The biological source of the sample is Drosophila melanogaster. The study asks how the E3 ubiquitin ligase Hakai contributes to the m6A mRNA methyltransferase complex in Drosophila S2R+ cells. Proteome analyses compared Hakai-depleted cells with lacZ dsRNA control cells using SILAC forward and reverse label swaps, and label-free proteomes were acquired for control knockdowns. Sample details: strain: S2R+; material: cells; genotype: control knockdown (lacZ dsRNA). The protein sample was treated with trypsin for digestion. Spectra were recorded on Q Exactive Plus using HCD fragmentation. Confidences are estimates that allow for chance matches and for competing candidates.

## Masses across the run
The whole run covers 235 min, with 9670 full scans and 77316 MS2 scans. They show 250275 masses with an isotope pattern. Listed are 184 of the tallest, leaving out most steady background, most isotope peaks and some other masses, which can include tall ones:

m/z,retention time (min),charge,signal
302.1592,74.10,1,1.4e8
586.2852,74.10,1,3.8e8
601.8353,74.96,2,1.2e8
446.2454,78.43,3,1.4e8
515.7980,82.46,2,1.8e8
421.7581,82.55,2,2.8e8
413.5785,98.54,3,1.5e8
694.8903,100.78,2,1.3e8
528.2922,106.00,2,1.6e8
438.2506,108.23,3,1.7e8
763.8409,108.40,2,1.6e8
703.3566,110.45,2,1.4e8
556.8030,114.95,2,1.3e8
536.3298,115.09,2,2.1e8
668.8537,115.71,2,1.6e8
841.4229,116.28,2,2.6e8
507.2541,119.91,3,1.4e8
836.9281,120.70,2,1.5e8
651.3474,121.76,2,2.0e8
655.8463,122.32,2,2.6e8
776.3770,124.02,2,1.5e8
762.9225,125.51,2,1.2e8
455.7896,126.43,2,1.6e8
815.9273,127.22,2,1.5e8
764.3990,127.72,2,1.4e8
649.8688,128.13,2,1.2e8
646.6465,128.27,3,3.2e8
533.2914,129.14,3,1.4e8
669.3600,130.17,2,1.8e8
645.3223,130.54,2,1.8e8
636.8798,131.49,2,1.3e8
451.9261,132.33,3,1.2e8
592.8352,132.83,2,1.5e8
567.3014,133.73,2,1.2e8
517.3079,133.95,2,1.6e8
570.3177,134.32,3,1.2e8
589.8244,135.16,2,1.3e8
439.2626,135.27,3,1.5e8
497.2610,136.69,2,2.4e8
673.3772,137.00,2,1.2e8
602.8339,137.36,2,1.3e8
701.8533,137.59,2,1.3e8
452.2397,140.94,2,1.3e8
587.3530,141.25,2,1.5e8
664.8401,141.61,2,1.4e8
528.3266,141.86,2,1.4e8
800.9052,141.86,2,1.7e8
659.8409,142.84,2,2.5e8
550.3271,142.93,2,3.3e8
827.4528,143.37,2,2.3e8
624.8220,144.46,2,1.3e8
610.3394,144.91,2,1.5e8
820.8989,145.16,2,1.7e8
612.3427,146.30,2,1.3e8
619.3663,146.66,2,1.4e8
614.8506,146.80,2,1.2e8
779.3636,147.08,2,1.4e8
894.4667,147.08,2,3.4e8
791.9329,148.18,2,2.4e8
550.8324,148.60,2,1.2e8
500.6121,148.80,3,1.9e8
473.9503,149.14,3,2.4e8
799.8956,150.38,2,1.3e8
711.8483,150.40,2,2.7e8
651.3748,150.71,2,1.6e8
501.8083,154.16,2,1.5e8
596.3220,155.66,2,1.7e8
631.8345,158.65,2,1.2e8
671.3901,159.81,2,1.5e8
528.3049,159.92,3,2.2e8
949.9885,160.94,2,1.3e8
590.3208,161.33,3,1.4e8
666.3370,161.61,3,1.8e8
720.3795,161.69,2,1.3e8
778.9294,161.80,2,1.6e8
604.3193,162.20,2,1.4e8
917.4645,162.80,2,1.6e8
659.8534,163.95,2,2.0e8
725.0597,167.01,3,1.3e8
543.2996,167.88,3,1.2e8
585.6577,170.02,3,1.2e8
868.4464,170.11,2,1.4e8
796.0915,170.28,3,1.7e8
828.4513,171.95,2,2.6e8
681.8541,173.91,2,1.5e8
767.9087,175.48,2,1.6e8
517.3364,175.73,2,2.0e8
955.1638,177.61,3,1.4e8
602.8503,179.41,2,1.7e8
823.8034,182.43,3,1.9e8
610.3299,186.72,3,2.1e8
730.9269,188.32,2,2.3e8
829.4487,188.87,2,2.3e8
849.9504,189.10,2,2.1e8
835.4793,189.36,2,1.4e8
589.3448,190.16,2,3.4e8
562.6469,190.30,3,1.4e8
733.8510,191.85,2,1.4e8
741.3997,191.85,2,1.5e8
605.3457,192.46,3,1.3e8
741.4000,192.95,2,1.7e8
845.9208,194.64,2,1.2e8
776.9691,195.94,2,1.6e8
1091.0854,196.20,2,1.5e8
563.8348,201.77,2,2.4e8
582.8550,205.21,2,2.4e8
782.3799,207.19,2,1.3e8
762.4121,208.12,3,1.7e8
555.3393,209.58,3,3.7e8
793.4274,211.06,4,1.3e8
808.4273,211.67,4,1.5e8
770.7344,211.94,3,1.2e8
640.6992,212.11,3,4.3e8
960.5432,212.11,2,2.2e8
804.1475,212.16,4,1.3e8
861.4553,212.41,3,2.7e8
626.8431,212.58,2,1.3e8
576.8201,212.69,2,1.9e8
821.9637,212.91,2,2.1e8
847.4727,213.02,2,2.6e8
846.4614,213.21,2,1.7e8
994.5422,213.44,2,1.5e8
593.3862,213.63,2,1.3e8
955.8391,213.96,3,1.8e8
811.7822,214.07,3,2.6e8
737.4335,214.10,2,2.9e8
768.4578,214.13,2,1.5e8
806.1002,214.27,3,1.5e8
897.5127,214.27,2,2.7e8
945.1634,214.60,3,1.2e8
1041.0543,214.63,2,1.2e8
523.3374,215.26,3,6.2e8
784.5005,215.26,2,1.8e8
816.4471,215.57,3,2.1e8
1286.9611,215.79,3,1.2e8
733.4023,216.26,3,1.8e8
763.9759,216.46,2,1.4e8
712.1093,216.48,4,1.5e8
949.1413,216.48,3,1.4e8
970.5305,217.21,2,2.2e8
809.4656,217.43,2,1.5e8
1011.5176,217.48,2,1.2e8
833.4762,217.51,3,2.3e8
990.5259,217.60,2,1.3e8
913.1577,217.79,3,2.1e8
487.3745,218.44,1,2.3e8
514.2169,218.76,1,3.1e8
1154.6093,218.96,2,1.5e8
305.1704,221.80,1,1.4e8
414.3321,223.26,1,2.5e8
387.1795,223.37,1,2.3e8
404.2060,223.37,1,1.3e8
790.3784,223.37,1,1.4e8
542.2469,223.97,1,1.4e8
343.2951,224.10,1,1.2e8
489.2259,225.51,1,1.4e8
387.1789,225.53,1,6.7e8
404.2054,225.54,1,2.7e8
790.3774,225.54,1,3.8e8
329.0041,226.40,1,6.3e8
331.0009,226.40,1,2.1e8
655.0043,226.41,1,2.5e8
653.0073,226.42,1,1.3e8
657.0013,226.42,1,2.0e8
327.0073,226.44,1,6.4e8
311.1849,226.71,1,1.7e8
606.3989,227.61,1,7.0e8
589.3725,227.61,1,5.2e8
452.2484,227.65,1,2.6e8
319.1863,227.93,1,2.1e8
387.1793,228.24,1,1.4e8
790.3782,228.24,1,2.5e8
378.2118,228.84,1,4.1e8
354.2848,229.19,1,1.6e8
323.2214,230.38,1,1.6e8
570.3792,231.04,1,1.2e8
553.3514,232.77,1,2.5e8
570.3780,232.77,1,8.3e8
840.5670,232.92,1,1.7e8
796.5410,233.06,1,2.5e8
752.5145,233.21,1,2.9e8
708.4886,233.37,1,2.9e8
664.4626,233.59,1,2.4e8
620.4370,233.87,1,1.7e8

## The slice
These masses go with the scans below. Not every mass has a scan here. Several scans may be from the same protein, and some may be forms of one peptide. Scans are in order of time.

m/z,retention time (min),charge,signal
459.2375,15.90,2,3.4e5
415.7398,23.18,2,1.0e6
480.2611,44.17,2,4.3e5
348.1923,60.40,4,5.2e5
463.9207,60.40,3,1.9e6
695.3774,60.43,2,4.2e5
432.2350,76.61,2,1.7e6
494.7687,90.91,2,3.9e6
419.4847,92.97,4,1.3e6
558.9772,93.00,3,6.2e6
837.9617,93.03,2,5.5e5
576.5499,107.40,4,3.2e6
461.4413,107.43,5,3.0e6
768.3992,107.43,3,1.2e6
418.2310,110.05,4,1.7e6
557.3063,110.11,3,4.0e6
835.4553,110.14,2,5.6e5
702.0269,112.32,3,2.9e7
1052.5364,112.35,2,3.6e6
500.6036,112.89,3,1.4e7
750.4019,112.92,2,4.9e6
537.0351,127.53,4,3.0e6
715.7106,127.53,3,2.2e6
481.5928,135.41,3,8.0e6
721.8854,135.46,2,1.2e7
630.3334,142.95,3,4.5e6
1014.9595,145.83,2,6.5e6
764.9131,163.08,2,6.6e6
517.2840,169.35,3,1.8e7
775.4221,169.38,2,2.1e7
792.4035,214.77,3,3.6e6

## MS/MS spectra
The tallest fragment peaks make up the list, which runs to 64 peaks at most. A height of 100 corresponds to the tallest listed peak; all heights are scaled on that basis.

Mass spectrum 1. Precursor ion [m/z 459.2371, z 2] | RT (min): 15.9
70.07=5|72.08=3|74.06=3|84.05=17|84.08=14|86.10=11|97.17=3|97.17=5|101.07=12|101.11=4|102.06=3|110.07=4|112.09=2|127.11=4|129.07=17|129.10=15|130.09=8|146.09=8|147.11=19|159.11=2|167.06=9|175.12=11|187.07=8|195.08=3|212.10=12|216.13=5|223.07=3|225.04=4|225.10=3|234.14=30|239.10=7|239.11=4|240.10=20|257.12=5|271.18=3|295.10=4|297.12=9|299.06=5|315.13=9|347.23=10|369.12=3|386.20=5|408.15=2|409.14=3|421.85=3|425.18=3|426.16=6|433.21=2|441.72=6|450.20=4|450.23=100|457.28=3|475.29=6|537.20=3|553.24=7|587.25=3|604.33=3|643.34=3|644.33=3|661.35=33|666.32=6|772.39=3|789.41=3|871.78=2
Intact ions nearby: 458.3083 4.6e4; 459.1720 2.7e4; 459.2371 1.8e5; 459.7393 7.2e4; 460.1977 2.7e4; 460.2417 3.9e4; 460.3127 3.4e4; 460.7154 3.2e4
Peptide: QQGEQLSK
Chance of being right: 99%
Marked peaks: 84.05 (Imm-E-H2O), 84.08 (Imm-K-NH3), 86.10 (Imm-L/I), 101.07 (a1), 101.11 (Imm-K), 102.06 (Imm-E), 129.10 (y1-H2O), 130.09 (y1-NH3), 147.11 (y1), 187.07 (internal-GE), 216.13 (y2-H2O), 234.14 (y2), 239.11 (b2-H2O), 240.10 (b2-NH3), 257.12 (b2), 297.12 (b3-NH3), 315.13 (internal-QGE), 347.23 (y3), 386.20 (y7-H2O^2), 425.18 (b4-H2O), 426.16 (b4-NH3), 450.23 (parent-H2O^2), 457.28 (y4-H2O), 475.29 (y4), 553.24 (b5-H2O), 604.33 (y5), 643.34 (y6-H2O), 644.33 (y6-NH3), 661.35 (y6), 666.32 (b6-H2O), 772.39 (y7-NH3), 789.41 (y7)

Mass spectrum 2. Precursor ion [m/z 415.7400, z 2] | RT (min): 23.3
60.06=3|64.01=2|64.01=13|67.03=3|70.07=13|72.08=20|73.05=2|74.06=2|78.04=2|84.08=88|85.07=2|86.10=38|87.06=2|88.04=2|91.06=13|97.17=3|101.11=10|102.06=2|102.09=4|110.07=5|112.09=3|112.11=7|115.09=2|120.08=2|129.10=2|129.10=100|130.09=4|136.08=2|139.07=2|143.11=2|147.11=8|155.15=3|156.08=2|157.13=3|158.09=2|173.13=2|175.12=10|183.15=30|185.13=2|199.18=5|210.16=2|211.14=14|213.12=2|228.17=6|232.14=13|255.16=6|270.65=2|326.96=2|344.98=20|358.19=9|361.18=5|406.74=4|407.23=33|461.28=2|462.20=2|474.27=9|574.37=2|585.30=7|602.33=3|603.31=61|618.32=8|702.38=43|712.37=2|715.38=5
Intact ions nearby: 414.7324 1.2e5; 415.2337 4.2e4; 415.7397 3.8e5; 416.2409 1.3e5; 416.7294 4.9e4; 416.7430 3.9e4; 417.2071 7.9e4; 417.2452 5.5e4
Peptide: KVEIEGR
Chance of being right: 99%
Marked peaks: 72.08 (Imm-V), 84.08 (Imm-K-NH3), 86.10 (Imm-L/I), 101.11 (a1), 102.06 (Imm-E), 112.09 (Imm-R-NH3), 158.09 (y1-NH3), 175.12 (y1), 210.16 (b2-H2O), 211.14 (b2-NH3), 228.17 (b2), 232.14 (y2), 361.18 (y3), 406.74 (parent-H2O^2), 407.23 (parent-NH3^2), 474.27 (y4), 585.30 (y5-H2O), 603.31 (y5), 702.38 (y6)

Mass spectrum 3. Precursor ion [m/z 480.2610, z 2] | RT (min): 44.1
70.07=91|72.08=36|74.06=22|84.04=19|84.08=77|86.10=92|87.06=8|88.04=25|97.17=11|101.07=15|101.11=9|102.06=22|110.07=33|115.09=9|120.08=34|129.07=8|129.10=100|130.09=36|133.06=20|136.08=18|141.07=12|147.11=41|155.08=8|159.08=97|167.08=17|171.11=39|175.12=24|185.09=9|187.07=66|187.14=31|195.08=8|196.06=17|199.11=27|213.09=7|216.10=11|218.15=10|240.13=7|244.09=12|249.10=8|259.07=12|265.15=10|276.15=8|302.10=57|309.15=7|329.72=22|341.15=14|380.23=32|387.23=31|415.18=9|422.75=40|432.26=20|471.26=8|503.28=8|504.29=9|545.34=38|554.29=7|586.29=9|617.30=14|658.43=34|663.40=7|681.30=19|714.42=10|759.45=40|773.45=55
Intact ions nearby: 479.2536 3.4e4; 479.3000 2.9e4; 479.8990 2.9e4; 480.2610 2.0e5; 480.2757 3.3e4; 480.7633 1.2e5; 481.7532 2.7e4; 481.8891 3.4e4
Peptide: DADLIREK
Chance of being right: 99%
Marked peaks: 84.04 (Imm-E-H2O), 84.08 (Imm-K-NH3), 86.10 (Imm-L/I), 88.04 (a1), 101.11 (Imm-K), 102.06 (Imm-E), 129.10 (y1-H2O), 130.09 (y1-NH3), 147.11 (y1), 159.08 (a2), 187.07 (b2), 276.15 (y2), 302.10 (b3), 329.72 (y5^2), 387.23 (y6^2), 415.18 (b4), 422.75 (y7^2), 432.26 (y3), 545.34 (y4), 658.43 (y5), 773.45 (y6)

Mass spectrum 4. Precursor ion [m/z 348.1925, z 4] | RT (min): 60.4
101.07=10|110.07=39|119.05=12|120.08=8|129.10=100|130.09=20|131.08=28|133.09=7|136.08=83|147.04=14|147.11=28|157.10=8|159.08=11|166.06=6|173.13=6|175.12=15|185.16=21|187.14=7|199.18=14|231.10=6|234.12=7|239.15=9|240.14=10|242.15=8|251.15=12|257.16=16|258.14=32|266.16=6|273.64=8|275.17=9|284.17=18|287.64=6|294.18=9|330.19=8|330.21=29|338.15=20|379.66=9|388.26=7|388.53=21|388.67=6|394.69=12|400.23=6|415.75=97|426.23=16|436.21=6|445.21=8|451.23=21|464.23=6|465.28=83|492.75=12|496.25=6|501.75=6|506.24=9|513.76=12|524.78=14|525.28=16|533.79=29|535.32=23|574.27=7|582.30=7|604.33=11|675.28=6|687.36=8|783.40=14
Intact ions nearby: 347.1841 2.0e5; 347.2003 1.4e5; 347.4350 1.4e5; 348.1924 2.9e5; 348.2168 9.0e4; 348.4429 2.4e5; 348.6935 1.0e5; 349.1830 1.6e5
Peptide: LLHADHVDTLQK
Chance of being right: 99%
Marked peaks: 101.07 (Imm-Q), 110.07 (Imm-H), 129.10 (y1-H2O), 130.09 (y1-NH3), 147.11 (y1), 199.18 (a2), 257.16 (y2-H2O), 258.14 (y2-NH3), 275.17 (y2), 388.26 (y3), 388.53 (y10^3), 426.23 (y11^3), 451.23 (b8^2), 492.75 (b9-H2O^2), 501.75 (b9^2), 513.76 (y9^2), 582.30 (y10^2), 604.33 (y5), 687.36 (b6)

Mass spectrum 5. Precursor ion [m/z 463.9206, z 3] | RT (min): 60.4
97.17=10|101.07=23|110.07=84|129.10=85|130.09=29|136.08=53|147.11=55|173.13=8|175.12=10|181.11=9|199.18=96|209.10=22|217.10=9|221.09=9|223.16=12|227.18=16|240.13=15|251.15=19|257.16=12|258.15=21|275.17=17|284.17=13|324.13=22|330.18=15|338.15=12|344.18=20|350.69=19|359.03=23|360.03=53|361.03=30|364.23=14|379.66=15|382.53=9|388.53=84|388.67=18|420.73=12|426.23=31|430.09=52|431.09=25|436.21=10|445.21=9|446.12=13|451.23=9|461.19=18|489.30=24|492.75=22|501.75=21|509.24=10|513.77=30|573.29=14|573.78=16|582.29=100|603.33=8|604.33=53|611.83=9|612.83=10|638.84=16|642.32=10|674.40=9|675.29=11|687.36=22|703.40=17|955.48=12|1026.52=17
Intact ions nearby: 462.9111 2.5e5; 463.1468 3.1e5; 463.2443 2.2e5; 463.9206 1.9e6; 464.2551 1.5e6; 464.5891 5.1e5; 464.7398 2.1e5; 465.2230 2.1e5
The same neutral mass as scan 4, in a different charge state and at about the same time. Recurring here: that scan's b9^2, y1, y2, y5, y9^2, y10^2, y10^3 and y11^3.
Peptide: LLHADHVDTLQK
Chance of being right: 99%
Marked peaks: 101.07 (Imm-Q), 110.07 (Imm-H), 129.10 (y1-H2O), 130.09 (y1-NH3), 147.11 (y1), 181.11 (internal-HA-CO), 199.18 (a2), 209.10 (internal-HA), 223.16 (internal-LH-CO), 227.18 (b2), 251.15 (internal-LH), 257.16 (y2-H2O), 258.15 (y2-NH3), 275.17 (y2), 324.13 (internal-HAD), 344.18 (b6^2), 364.23 (b3), 388.53 (y10^3), 420.73 (y7^2), 426.23 (y11^3), 451.23 (b8^2), 461.19 (internal-HADH), 489.30 (y4), 492.75 (b9-H2O^2), 501.75 (b9^2), 513.77 (y9^2), 573.29 (y10-H2O^2), 573.78 (y10-NH3^2), 582.29 (y10^2), 604.33 (y5), 638.84 (y11^2), 687.36 (b6), 703.40 (y6), 955.48 (y8), 1026.52 (y9)

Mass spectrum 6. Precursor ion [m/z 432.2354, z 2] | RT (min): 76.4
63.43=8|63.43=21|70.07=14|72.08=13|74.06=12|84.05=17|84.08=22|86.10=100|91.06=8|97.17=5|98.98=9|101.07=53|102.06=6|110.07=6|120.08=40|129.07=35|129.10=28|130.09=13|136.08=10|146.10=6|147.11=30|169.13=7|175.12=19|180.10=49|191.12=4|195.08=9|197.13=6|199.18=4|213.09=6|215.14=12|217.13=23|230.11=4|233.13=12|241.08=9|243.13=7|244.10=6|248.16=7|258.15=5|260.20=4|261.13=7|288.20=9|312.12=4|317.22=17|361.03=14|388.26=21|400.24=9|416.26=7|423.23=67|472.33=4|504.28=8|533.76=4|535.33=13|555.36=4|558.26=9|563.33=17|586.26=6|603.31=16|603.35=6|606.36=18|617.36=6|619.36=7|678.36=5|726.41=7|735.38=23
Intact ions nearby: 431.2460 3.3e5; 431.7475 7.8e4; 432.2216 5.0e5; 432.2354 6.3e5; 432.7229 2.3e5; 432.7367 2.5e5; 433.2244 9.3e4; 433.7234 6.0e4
Peptide: QEAFAGLK
Chance of being right: 99%
Marked peaks: 84.05 (Imm-E-H2O), 84.08 (Imm-K-NH3), 86.10 (Imm-L/I), 101.07 (a1), 102.06 (Imm-E), 120.08 (Imm-F), 129.10 (y1-H2O), 130.09 (y1-NH3), 147.11 (y1), 230.11 (a2), 241.08 (b2-NH3), 260.20 (y2), 312.12 (b3-NH3), 317.22 (y3), 388.26 (y4), 423.23 (parent-H2O^2), 535.33 (y5), 586.26 (b6-H2O), 606.36 (y6)
Further peaks fit a co-eluting peptide: GAGDFQLR (2+), giving 129.07 (b2), 175.12 (y1), 288.20 (y2), 416.26 (y3), 563.33 (y4), 678.36 (y5), 735.38 (y6)

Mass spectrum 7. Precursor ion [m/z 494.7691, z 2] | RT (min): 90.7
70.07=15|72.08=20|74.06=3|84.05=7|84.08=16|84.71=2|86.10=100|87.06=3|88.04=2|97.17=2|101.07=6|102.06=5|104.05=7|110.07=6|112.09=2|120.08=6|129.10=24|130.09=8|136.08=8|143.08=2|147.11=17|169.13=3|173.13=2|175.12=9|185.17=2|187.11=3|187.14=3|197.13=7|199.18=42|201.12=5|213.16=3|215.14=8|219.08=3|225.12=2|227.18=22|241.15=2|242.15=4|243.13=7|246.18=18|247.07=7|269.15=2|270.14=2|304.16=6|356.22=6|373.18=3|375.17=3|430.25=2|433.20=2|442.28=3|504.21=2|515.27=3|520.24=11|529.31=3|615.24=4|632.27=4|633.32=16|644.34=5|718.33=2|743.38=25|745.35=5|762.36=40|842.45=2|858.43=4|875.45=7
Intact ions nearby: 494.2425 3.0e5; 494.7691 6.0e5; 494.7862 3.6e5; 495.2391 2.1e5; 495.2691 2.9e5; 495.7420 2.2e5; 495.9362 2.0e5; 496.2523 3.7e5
Peptide: LLELSEER
Chance of being right: 99%
Marked peaks: 84.05 (Imm-E-H2O), 86.10 (Imm-L/I), 102.06 (Imm-E), 112.09 (Imm-R-NH3), 173.13 (internal-LS-CO), 175.12 (y1), 199.18 (a2), 201.12 (internal-LS), 215.14 (internal-LE-CO), 225.12 (internal-LE-H2O), 227.18 (b2), 243.13 (internal-LE), 304.16 (y2), 356.22 (b3), 433.20 (y3), 520.24 (y4), 633.32 (y5), 762.36 (y6), 875.45 (y7)

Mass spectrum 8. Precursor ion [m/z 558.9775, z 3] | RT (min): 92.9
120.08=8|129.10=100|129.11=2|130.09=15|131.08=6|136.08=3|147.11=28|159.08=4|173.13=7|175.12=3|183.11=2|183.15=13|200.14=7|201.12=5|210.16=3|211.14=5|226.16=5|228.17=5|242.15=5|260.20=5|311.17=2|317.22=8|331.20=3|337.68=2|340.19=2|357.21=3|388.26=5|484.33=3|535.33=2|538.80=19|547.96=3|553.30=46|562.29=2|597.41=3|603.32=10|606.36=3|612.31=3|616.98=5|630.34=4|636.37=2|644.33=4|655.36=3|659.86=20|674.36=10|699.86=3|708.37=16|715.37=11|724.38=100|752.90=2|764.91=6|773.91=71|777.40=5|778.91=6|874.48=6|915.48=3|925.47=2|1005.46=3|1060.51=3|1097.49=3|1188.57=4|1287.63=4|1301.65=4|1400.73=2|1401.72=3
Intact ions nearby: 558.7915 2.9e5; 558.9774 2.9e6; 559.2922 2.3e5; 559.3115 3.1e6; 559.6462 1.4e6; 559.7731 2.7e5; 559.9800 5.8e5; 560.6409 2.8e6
Compared with scan 6, this peptide measures about 811.45 Da heavier. The peaks in common include that scan's y1, y2, y3, y4, y5 and y6.
Peptide: KVEIEGRQEAFAGLK
Chance of being right: 99%
Marked peaks: 120.08 (Imm-F), 129.10 (y1-H2O), 130.09 (y1-NH3), 147.11 (y1), 210.16 (b2-H2O), 211.14 (b2-NH3), 228.17 (b2), 242.15 (internal-AGL), 260.20 (y2), 317.22 (y3), 340.19 (b3-NH3), 357.21 (b3), 388.26 (y4), 535.33 (y5), 538.80 (y10^2), 553.30 (parent-NH3^3), 562.29 (b10-NH3^2), 603.32 (y11^2), 606.36 (y6), 644.33 (b11^2), 659.86 (y12^2), 699.86 (b13-NH3^2), 708.37 (b13^2), 715.37 (y13-H2O^2), 724.38 (y13^2), 764.91 (b14^2), 773.91 (y14^2)

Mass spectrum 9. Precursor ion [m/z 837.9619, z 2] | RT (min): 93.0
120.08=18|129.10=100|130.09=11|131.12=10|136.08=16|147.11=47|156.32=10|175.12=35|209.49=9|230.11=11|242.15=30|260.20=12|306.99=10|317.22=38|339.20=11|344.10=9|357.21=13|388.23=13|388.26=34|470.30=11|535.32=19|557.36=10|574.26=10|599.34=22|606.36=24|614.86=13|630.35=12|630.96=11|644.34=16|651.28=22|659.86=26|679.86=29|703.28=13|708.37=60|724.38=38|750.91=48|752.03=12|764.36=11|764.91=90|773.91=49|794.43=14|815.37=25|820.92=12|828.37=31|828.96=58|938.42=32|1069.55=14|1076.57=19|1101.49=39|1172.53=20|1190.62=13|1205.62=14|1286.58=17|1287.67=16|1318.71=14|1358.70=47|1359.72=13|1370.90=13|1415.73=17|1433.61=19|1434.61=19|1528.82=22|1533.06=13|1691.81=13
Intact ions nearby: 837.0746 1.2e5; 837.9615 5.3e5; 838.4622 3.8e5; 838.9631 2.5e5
The same neutral mass as scan 8, at another charge and at about the same time. The peaks in common include scan 8's y2, y3, y4, y5, y6, y12^2, y13^2 and y14^2.
Peptide: KVEIEGRQEAFAGLK
Chance of being right: 99%
Marked peaks: 120.08 (Imm-F), 129.10 (y1-H2O), 130.09 (y1-NH3), 147.11 (y1), 242.15 (internal-AGL), 260.20 (y2), 317.22 (y3), 339.20 (b3-H2O), 357.21 (b3), 388.26 (y4), 470.30 (b4), 535.32 (y5), 599.34 (b5), 606.36 (y6), 644.34 (b11^2), 659.86 (y12^2), 679.86 (b12^2), 708.37 (b13^2), 724.38 (y13^2), 764.91 (b14^2), 773.91 (y14^2), 828.96 (parent-H2O^2), 1069.55 (b9), 1205.62 (y11), 1287.67 (b11), 1318.71 (y12), 1358.70 (b12), 1415.73 (b13), 1528.82 (b14)

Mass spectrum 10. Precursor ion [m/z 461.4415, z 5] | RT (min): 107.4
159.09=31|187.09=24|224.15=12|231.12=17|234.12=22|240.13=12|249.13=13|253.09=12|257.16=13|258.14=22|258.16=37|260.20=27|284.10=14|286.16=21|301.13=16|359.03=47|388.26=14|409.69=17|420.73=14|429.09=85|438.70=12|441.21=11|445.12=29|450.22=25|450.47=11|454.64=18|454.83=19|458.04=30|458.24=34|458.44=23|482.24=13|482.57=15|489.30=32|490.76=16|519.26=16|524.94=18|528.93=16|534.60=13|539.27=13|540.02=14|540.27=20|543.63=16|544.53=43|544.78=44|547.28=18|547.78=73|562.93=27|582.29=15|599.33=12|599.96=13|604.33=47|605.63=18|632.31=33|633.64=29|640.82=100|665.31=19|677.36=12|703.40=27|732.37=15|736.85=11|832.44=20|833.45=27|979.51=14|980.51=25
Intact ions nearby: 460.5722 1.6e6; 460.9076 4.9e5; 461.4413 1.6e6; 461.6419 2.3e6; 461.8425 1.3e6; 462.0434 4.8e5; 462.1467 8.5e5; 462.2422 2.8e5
Compared with scan 4, this peptide measures about 913.43 Da heavier. The peaks in common include that scan's y3, y5 and y10^2.
Peptide: KHDEFEKLLHADHVDTLQK
Chance of being right: 90%
Marked peaks: 249.13 (b2-NH3), 257.16 (y2-H2O), 258.14 (y2-NH3), 388.26 (y3), 420.73 (y7^2), 458.04 (parent-NH3^5), 458.24 (parent-NH3^5 13C), 458.44 (parent-NH3^5 13C2), 489.30 (y4), 582.29 (y10^2), 604.33 (y5), 605.63 (b15^3), 703.40 (y6), 732.37 (b12^2)

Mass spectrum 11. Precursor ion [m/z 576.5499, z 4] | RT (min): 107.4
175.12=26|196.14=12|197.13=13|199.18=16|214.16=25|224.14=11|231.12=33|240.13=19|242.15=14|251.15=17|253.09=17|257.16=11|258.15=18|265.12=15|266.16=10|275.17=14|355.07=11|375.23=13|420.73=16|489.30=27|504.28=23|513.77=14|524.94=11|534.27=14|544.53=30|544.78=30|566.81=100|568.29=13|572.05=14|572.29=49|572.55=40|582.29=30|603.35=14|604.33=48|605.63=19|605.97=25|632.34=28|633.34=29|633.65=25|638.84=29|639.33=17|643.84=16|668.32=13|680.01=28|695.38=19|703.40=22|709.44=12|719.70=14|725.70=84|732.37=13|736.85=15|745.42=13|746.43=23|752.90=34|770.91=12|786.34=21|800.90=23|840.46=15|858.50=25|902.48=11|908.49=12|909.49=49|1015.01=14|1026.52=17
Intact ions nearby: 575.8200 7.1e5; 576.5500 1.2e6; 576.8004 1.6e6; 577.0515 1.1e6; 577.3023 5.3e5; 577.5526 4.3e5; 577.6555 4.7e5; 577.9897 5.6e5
The same neutral mass as scan 10, at another charge and at about the same time. Recurring here: scan 10's b12^2, b15^3, y4, y5, y6, y7^2 and y10^2.
Peptide: KHDEFEKLLHADHVDTLQK
Chance of being right: 99%
Marked peaks: 251.15 (internal-LH), 253.09 (internal-HD), 257.16 (y2-H2O), 258.15 (y2-NH3), 266.16 (b2), 275.17 (y2), 420.73 (y7^2), 489.30 (y4), 513.77 (y9^2), 534.27 (b13^3), 544.53 (y18^4), 544.78 (y18^4 13C), 572.05 (parent-H2O^4), 572.29 (parent-NH3^4), 572.55 (parent-NH3^4 13C), 582.29 (y10^2), 604.33 (y5), 605.63 (b15^3), 605.97 (b15^3 13C), 638.84 (y11^2), 680.01 (y17^3), 695.38 (y12^2), 703.40 (y6), 719.70 (b18^3), 725.70 (y18^3), 732.37 (b12^2), 786.34 (b6), 800.90 (b13^2), 840.46 (y7), 1015.01 (b17^2), 1026.52 (y9)
Further peaks fit a co-eluting peptide: QLYIQESIR (2+), giving 175.12 (y1), 242.15 (b2), 375.23 (y3), 504.28 (y4), 632.34 (y5), 745.42 (y6), 908.49 (y7)

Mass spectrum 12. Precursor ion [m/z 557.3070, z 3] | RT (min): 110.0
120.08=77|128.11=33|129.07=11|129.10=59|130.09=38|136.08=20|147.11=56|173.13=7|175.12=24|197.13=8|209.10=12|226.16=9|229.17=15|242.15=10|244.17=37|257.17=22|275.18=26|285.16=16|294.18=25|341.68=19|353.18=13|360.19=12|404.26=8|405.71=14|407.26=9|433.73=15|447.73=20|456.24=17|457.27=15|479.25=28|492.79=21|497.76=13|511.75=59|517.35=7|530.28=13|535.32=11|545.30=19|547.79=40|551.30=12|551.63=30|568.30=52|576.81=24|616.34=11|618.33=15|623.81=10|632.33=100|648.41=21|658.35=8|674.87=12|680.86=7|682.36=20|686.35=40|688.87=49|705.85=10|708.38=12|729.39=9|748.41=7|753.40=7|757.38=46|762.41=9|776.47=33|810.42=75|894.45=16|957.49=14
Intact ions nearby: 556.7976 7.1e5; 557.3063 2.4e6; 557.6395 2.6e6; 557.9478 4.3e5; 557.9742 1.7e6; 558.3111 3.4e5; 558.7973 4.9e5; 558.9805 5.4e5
Peptide: ARDLTEAHQLQLFK
Chance of being right: 99%
Marked peaks: 120.08 (Imm-F), 129.10 (y1-H2O), 130.09 (y1-NH3), 147.11 (y1), 209.10 (internal-AH), 242.15 (internal-QL), 294.18 (y2), 407.26 (y3), 447.73 (b8^2), 457.27 (y7^2), 492.79 (y8^2), 511.75 (b9^2), 535.32 (y4), 551.30 (parent-H2O^3), 551.63 (parent-NH3^3), 568.30 (b10^2), 623.81 (b11-NH3^2), 632.33 (b11^2), 648.41 (y5), 658.35 (a6), 686.35 (b6), 688.87 (b12^2), 729.39 (a7), 753.40 (b13-H2O^2), 757.38 (b7), 762.41 (b13^2), 776.47 (y6), 894.45 (b8)

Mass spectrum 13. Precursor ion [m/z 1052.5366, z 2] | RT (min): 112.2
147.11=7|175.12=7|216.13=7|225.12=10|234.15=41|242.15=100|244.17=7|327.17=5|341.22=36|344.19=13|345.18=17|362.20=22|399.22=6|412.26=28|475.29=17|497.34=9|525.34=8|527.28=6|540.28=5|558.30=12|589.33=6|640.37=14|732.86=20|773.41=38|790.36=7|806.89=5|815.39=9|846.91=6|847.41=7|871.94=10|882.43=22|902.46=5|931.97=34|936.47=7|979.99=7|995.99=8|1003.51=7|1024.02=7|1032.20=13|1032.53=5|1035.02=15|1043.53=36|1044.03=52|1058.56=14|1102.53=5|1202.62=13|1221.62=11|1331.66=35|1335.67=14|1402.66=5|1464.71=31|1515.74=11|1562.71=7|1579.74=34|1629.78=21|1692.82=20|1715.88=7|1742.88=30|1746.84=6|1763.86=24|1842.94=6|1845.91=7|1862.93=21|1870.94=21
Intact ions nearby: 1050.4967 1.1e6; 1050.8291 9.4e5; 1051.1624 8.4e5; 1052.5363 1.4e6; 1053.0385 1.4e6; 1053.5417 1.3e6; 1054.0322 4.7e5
Peptide: LQVALDENYREPSNLQSK
Chance of being right: 99%
Marked peaks: 147.11 (y1), 216.13 (y2-H2O), 225.12 (b2-NH3), 234.15 (y2), 242.15 (b2), 341.22 (b3), 344.19 (y3-H2O), 345.18 (y3-NH3), 362.20 (y3), 399.22 (internal-VALD), 412.26 (b4), 475.29 (y4), 497.34 (a5), 525.34 (b5), 589.33 (y5), 640.37 (b6), 732.86 (y12^2), 773.41 (y7), 806.89 (b14-NH3^2), 815.39 (b14^2), 846.91 (y14^2), 847.41 (y14^2 13C), 871.94 (b15^2), 882.43 (y15^2), 902.46 (y8), 931.97 (y16^2), 995.99 (y17^2), 1043.53 (parent-H2O^2), 1044.03 (parent-NH3^2), 1058.56 (y9), 1202.62 (b10), 1221.62 (y10), 1331.66 (b11), 1335.67 (y11), 1464.71 (y12), 1515.74 (b13), 1562.71 (y13-NH3), 1579.74 (y13), 1629.78 (b14), 1692.82 (y14), 1742.88 (b15), 1746.84 (y15-NH3), 1763.86 (y15), 1842.94 (a16), 1845.91 (y16-NH3), 1862.93 (y16), 1870.94 (b16)

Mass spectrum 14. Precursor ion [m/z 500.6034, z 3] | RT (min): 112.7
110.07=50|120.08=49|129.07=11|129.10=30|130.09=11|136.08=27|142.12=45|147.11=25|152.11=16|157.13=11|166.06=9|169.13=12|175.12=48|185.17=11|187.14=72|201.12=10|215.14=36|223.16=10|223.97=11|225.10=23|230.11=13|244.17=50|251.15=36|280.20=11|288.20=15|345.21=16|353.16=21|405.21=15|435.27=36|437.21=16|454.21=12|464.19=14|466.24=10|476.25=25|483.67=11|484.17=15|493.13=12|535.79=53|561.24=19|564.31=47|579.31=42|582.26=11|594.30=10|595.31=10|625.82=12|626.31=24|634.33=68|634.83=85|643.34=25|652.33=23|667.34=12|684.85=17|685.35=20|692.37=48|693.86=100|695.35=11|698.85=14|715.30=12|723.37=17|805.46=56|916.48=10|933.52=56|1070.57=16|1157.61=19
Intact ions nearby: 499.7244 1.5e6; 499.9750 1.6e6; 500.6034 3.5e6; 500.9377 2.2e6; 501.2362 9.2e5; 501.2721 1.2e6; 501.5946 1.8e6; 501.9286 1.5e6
Peptide: LTQSHQLQEFLR
Chance of being right: 99%
Marked peaks: 110.07 (Imm-H), 120.08 (Imm-F), 175.12 (y1), 187.14 (a2), 215.14 (b2), 225.10 (internal-SH), 230.11 (internal-TQ), 288.20 (y2), 353.16 (internal-QSH), 435.27 (y3), 454.21 (internal-TQSH), 466.24 (internal-SHQL), 535.79 (y8^2), 564.31 (y4), 579.31 (y9^2), 634.33 (y10-H2O^2), 634.83 (y10-NH3^2), 643.34 (y10^2), 684.85 (y11-H2O^2), 685.35 (y11-NH3^2), 692.37 (y5), 693.86 (y11^2), 695.35 (b6), 805.46 (y6), 916.48 (y7-NH3), 933.52 (y7), 1070.57 (y8), 1157.61 (y9)

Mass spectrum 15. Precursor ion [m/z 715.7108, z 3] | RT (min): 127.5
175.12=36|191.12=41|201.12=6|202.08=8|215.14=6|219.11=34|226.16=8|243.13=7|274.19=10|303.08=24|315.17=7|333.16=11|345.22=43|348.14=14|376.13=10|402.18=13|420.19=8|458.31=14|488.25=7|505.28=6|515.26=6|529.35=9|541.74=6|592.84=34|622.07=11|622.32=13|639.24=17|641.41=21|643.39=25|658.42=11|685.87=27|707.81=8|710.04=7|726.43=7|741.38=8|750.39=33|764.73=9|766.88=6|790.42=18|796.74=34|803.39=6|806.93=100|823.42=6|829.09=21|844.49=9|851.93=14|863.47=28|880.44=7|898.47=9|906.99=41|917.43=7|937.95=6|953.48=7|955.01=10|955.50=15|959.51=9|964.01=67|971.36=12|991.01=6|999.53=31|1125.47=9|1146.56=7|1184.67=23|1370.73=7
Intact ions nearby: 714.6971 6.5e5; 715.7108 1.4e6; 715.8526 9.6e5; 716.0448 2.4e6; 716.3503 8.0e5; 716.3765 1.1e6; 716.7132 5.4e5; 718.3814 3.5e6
Peptide: FANSILEGEPKDADLIREK
Chance of being right: 99%
Marked peaks: 191.12 (a2), 201.12 (internal-SI), 202.08 (internal-NS), 215.14 (internal-LE-CO), 219.11 (b2), 226.16 (internal-PK), 243.13 (internal-LE), 315.17 (internal-NSI), 333.16 (b3), 402.18 (b4-H2O), 420.19 (b4), 515.26 (b5-H2O), 592.84 (y10^2), 658.42 (y5), 685.87 (y12^2), 710.04 (parent-NH3^3), 741.38 (y13-H2O^2), 750.39 (y13^2), 806.93 (y14^2), 844.49 (y7), 863.47 (y15^2), 898.47 (y16-NH3^2), 906.99 (y16^2), 955.01 (y17-H2O^2), 955.50 (y17-NH3^2), 959.51 (y8), 964.01 (y17^2), 991.01 (b18-H2O^2), 999.53 (y18^2), 1184.67 (y10), 1370.73 (y12)

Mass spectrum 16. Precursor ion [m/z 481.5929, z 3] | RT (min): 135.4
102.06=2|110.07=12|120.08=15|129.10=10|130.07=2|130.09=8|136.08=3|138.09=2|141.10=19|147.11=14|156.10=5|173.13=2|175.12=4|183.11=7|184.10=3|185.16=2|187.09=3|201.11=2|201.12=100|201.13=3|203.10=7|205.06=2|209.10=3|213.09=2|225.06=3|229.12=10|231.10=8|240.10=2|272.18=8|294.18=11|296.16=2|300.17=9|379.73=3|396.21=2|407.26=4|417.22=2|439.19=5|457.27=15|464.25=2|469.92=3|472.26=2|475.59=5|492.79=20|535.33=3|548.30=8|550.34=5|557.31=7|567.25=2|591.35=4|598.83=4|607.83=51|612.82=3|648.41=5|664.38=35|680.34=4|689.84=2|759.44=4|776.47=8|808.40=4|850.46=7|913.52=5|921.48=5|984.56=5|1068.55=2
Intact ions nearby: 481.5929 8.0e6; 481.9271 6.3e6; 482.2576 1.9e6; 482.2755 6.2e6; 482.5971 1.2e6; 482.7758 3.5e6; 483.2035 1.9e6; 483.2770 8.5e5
Against scan 12, this peptide measures about 227.14 Da lighter. Recurring here: scan 12's y1, y2, y3, y4, y5, y6, y7^2 and y8^2.
Peptide: DLTEAHQLQLFK
Chance of being right: 99%
Marked peaks: 102.06 (Imm-E), 110.07 (Imm-H), 120.08 (Imm-F), 129.10 (y1-H2O), 130.09 (y1-NH3), 147.11 (y1), 201.12 (a2), 203.10 (internal-TE-CO), 209.10 (internal-AH), 213.09 (internal-TE-H2O), 229.12 (b2), 231.10 (internal-TE), 294.18 (y2), 407.26 (y3), 439.19 (internal-TEAH), 457.27 (y7^2), 475.59 (parent-H2O^3), 492.79 (y8^2), 535.33 (y4), 548.30 (y9-H2O^2), 557.31 (y9^2), 598.83 (y10-H2O^2), 607.83 (y10^2), 648.41 (y5), 664.38 (y11^2), 759.44 (y6-NH3), 776.47 (y6), 913.52 (y7), 984.56 (y8)

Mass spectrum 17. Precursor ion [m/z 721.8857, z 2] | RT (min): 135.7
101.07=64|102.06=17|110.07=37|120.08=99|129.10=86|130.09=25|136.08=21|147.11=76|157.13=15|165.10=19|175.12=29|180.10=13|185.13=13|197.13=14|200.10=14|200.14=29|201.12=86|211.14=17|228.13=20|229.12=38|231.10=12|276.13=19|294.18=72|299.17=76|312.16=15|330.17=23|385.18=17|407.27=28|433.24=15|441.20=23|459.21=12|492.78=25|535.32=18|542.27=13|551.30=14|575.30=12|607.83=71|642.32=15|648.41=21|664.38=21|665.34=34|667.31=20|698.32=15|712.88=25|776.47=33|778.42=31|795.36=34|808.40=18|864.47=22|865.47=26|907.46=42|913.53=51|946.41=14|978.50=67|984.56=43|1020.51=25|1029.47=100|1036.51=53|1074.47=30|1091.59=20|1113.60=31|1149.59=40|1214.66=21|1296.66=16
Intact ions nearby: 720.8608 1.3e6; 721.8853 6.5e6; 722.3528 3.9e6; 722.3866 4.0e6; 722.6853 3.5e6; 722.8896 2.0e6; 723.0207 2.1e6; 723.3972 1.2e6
The same neutral mass as scan 16, in a different charge state and at about the same time. The peaks in common include scan 16's y4, y5, y6, y7, y8, y8^2, y10^2 and y11^2.
Peptide: DLTEAHQLQLFK
Chance of being right: 99%
Marked peaks: 101.07 (Imm-Q), 102.06 (Imm-E), 110.07 (Imm-H), 120.08 (Imm-F), 129.10 (y1-H2O), 130.09 (y1-NH3), 147.11 (y1), 201.12 (a2), 229.12 (b2), 231.10 (internal-TE), 294.18 (y2), 312.16 (b3-H2O), 330.17 (b3), 407.27 (y3), 441.20 (b4-H2O), 459.21 (b4), 492.78 (y8^2), 535.32 (y4), 575.30 (b10^2), 607.83 (y10^2), 648.41 (y5), 664.38 (y11^2), 667.31 (b6), 712.88 (parent-H2O^2), 776.47 (y6), 795.36 (b7), 913.53 (y7), 984.56 (y8), 1036.51 (b9), 1113.60 (y9), 1149.59 (b10), 1214.66 (y10), 1296.66 (b11)

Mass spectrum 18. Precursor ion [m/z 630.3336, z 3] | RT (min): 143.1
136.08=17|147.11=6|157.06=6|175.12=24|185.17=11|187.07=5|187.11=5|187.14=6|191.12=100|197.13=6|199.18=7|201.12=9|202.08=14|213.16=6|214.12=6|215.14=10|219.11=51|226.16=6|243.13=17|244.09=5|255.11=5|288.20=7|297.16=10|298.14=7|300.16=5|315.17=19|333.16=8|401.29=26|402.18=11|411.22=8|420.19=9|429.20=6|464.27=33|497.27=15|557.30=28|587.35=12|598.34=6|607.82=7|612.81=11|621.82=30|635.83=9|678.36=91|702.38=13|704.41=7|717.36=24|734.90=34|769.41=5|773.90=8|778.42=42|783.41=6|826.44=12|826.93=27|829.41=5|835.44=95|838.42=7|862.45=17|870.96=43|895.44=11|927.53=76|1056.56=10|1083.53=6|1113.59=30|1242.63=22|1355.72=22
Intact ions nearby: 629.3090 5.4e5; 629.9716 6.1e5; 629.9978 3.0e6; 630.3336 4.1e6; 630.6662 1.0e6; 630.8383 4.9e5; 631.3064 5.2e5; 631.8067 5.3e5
Peptide: FANSILEGEPKDADLIR as its M+1 isotope
Chance of being right: 99%
Marked peaks: 175.12 (y1), 187.07 (internal-EG), 191.12 (a2), 201.12 (internal-SI), 202.08 (internal-NS), 215.14 (internal-LE-CO), 219.11 (b2), 226.16 (internal-PK), 243.13 (internal-LE), 288.20 (y2), 297.16 (internal-NSI-H2O), 300.16 (internal-LEG), 315.17 (internal-NSI), 333.16 (b3), 401.29 (y3), 402.18 (b4-H2O), 420.19 (b4), 429.20 (internal-LEGE), 464.27 (y8^2), 557.30 (y10^2), 587.35 (y5), 612.81 (y11-H2O^2), 621.82 (y11^2), 678.36 (y12^2), 702.38 (y6), 734.90 (y13^2), 769.41 (y14-H2O^2), 778.42 (y14^2), 826.44 (y15-H2O^2), 826.93 (y15-NH3^2), 835.44 (y15^2), 862.45 (y16-NH3^2), 870.96 (y16^2), 927.53 (y8), 1056.56 (y9), 1113.59 (y10), 1242.63 (y11), 1355.72 (y12)

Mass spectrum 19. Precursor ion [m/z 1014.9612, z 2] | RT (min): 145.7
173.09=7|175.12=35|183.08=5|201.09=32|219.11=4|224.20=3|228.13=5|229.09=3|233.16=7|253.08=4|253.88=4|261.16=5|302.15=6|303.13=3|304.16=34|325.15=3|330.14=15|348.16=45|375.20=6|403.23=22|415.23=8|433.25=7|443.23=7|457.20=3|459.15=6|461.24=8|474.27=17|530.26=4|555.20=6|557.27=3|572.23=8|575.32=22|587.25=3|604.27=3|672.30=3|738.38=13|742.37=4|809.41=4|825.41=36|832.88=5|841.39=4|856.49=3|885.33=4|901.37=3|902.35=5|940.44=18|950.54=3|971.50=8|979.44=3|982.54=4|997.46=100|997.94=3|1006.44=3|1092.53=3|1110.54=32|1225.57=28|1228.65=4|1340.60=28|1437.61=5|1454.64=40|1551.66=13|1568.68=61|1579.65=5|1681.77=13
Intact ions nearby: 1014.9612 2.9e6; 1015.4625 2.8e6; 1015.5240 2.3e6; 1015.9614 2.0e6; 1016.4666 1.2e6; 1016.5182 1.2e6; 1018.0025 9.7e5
Peptide: EAFLNNDDLGDSYTAVER
Chance of being right: 99%
Marked peaks: 173.09 (a2), 175.12 (y1), 183.08 (b2-H2O), 201.09 (b2), 219.11 (internal-AF), 228.13 (internal-LN), 229.09 (internal-NN), 233.16 (internal-FL-CO), 261.16 (internal-FL), 304.16 (y2), 330.14 (b3-H2O), 348.16 (b3), 375.20 (internal-FLN), 403.23 (y3), 433.25 (a4), 443.23 (b4-H2O), 457.20 (internal-LNND), 459.15 (internal-NNDD), 461.24 (b4), 474.27 (y4), 557.27 (b5-H2O), 575.32 (y5), 672.30 (b6-NH3), 738.38 (y6), 825.41 (y7), 832.88 (y15-NH3^2), 841.39 (y15^2), 901.37 (b8-H2O), 902.35 (b8-NH3), 940.44 (y8), 979.44 (y9-H2O), 997.46 (y9), 1006.44 (parent-NH3^2), 1092.53 (y10-H2O), 1110.54 (y10), 1225.57 (y11), 1340.60 (y12), 1437.61 (y13-NH3), 1454.64 (y13), 1551.66 (y14-NH3), 1568.68 (y14), 1681.77 (y15)

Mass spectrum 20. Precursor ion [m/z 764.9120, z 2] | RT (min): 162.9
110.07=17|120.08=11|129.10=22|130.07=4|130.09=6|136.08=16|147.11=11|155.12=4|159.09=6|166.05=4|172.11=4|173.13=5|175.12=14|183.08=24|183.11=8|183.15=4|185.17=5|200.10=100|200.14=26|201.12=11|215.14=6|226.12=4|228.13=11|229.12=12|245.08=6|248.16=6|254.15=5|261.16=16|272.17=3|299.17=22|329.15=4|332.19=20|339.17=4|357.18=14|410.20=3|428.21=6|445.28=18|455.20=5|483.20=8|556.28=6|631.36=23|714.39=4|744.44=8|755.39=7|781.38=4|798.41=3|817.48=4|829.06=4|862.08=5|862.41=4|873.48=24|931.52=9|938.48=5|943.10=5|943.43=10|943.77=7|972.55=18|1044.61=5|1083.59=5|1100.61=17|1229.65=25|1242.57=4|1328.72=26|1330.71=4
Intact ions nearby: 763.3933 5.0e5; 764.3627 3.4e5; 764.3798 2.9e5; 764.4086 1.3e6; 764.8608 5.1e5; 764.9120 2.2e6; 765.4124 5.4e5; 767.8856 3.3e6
Peptide: AQVEQVEIWLANK as its M+1 isotope
Chance of being right: 99%
Marked peaks: 129.10 (y1-H2O), 130.09 (y1-NH3), 147.11 (y1), 159.09 (Imm-W), 172.11 (a2), 183.08 (b2-NH3), 200.10 (b2), 200.14 (internal-QV-CO), 201.12 (internal-VE-CO), 228.13 (internal-QV), 229.12 (internal-VE), 261.16 (y2), 299.17 (b3), 332.19 (y3), 339.17 (internal-QVE-H2O), 357.18 (internal-QVE), 410.20 (b4-H2O), 428.21 (b4), 445.28 (y4), 556.28 (b5), 631.36 (y5), 744.44 (y6), 873.48 (y7), 972.55 (y8), 1083.59 (y9-NH3), 1100.61 (y9), 1229.65 (y10), 1328.72 (y11)

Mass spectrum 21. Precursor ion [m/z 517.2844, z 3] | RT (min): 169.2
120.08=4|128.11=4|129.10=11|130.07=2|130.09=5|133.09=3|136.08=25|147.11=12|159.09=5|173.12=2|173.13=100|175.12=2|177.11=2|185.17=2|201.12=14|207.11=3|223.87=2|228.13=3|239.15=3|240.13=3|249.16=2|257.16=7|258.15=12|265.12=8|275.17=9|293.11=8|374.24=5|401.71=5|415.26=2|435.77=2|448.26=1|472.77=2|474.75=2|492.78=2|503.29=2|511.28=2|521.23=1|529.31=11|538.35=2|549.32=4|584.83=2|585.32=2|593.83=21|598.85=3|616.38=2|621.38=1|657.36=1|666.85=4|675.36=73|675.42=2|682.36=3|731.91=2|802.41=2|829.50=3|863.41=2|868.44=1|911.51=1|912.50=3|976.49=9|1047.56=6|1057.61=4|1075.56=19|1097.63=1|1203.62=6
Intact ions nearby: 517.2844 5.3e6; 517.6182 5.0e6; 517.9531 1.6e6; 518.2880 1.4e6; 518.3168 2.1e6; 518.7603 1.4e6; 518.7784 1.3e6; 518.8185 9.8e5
Peptide: SLYEIDRWLVQK
Chance of being right: 99%
Marked peaks: 129.10 (y1-H2O), 130.09 (y1-NH3), 136.08 (Imm-Y), 147.11 (y1), 159.09 (Imm-W), 173.13 (a2), 201.12 (b2), 228.13 (internal-VQ), 257.16 (y2-H2O), 258.15 (y2-NH3), 265.12 (internal-YE-CO), 275.17 (y2), 293.11 (internal-YE), 374.24 (y3), 415.26 (y6^2), 472.77 (y7^2), 511.28 (parent-H2O^3), 521.23 (internal-YEID), 529.31 (y8^2), 584.83 (y9-H2O^2), 585.32 (y9-NH3^2), 593.83 (y9^2), 666.85 (y10-NH3^2), 675.36 (y10^2), 731.91 (y11^2), 829.50 (y6), 1057.61 (y8)

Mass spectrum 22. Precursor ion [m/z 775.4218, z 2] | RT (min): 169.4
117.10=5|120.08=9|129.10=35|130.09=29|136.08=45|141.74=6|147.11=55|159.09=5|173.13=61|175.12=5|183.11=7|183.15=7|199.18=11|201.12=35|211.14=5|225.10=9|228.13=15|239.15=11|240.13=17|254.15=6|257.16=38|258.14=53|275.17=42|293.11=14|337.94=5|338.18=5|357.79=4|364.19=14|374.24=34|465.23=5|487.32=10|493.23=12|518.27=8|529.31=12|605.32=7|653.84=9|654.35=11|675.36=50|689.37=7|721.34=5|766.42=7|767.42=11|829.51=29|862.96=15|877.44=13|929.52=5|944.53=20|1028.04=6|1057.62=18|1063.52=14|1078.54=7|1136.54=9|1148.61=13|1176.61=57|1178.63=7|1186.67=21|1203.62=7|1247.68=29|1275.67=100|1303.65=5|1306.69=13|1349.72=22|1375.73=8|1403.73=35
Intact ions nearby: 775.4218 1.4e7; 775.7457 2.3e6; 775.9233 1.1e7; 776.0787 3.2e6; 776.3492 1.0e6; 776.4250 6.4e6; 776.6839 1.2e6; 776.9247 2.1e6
Same neutral mass as scan 21, at another charge and at about the same time. Shared peaks include that scan's b2, y1, y2, y3, y6, y8, y8^2 and y10^2.
Peptide: SLYEIDRWLVQK
Chance of being right: 99%
Marked peaks: 129.10 (y1-H2O), 130.09 (y1-NH3), 136.08 (Imm-Y), 147.11 (y1), 159.09 (Imm-W), 173.13 (a2), 183.11 (b2-H2O), 201.12 (b2), 228.13 (internal-VQ), 257.16 (y2-H2O), 258.14 (y2-NH3), 275.17 (y2), 293.11 (internal-YE), 364.19 (b3), 374.24 (y3), 465.23 (a4), 487.32 (y4), 493.23 (b4), 529.31 (y8^2), 675.36 (y10^2), 721.34 (b6), 766.42 (parent-H2O^2), 829.51 (y6), 877.44 (b7), 944.53 (y7), 1057.62 (y8), 1063.52 (b8), 1148.61 (a9), 1176.61 (b9), 1186.67 (y9), 1247.68 (a10), 1275.67 (b10), 1349.72 (y10), 1375.73 (a11), 1403.73 (b11)

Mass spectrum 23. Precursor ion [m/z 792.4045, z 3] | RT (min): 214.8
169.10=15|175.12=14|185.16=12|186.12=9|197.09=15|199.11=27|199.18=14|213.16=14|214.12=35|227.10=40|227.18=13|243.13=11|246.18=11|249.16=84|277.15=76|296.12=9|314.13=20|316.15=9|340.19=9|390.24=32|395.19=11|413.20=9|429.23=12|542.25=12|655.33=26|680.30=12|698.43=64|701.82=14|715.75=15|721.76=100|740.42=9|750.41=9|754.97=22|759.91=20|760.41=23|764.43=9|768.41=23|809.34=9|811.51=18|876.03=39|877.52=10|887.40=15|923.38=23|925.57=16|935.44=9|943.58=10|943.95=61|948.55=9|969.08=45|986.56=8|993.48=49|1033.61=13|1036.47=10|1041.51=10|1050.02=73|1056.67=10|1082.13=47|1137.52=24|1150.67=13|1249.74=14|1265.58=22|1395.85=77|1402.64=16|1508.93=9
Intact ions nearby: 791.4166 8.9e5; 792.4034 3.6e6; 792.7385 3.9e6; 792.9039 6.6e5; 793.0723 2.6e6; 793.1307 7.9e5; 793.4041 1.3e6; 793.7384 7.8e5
Peptide: YLLVLEELHQTLNEAW(+31.99)SER
Chance of being right: 85%
Marked peaks: 175.12 (y1), 249.16 (a2), 277.15 (b2), 390.24 (b3), 680.30 (y5), 701.82 (y11^2), 809.34 (y6), 887.40 (y14^2), 923.38 (y7), 935.44 (y15-NH3^2), 943.95 (y15^2), 993.48 (y16^2), 1036.47 (y8), 1041.51 (y17-NH3^2), 1050.02 (y17^2), 1137.52 (y9), 1265.58 (y10), 1402.64 (y11)

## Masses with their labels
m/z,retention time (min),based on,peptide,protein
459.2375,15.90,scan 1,QQGEQLSK,kst
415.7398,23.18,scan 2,KVEIEGR,kst
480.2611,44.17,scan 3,DADLIREK,kst
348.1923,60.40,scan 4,LLHADHVDTLQK,kst
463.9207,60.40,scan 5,LLHADHVDTLQK,kst
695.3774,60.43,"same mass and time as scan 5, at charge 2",LLHADHVDTLQK,kst
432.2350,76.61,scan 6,QEAFAGLK,kst
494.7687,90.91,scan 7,LLELSEER,kst
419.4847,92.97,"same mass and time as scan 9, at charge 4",KVEIEGRQEAFAGLK,kst
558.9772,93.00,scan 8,KVEIEGRQEAFAGLK,kst
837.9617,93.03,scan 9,KVEIEGRQEAFAGLK,kst
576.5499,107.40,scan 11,KHDEFEKLLHADHVDTLQK,kst
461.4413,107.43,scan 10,KHDEFEKLLHADHVDTLQK,kst
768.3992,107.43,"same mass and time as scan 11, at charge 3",KHDEFEKLLHADHVDTLQK,kst
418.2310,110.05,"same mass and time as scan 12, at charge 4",ARDLTEAHQLQLFK,kst
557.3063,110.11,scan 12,ARDLTEAHQLQLFK,kst
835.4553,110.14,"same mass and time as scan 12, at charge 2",ARDLTEAHQLQLFK,kst
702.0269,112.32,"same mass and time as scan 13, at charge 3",LQVALDENYREPSNLQSK,kst
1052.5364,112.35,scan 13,LQVALDENYREPSNLQSK,kst
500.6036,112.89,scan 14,LTQSHQLQEFLR,kst
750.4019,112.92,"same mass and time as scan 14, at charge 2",LTQSHQLQEFLR,kst
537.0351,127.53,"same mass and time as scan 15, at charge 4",FANSILEGEPKDADLIREK,kst
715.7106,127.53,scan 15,FANSILEGEPKDADLIREK,kst
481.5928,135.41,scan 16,DLTEAHQLQLFK,kst
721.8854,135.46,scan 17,DLTEAHQLQLFK,kst
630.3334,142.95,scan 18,FANSILEGEPKDADLIR as its M+1 isotope,kst
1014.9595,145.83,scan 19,EAFLNNDDLGDSYTAVER,kst
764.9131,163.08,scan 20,AQVEQVEIWLANK as its M+1 isotope,kst
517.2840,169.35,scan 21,SLYEIDRWLVQK,kst
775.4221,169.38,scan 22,SLYEIDRWLVQK,kst
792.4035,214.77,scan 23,YLLVLEELHQTLNEAW(+31.99)SER,kst

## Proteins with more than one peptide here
- Scans 1, 2, 3, 4, 5, 6, 7, 8, 9, 10, 11, 12, 13, 14, 15, 16, 17, 18, 19, 20, 21, 22 and 23: 18 peptides of Karst, isoform E (kst, A8JNJ6). These scans cover residues 2664-2686, 2699-2762, 2766-2803, 2814-2821 and 2825-2866 of its 4337 residues.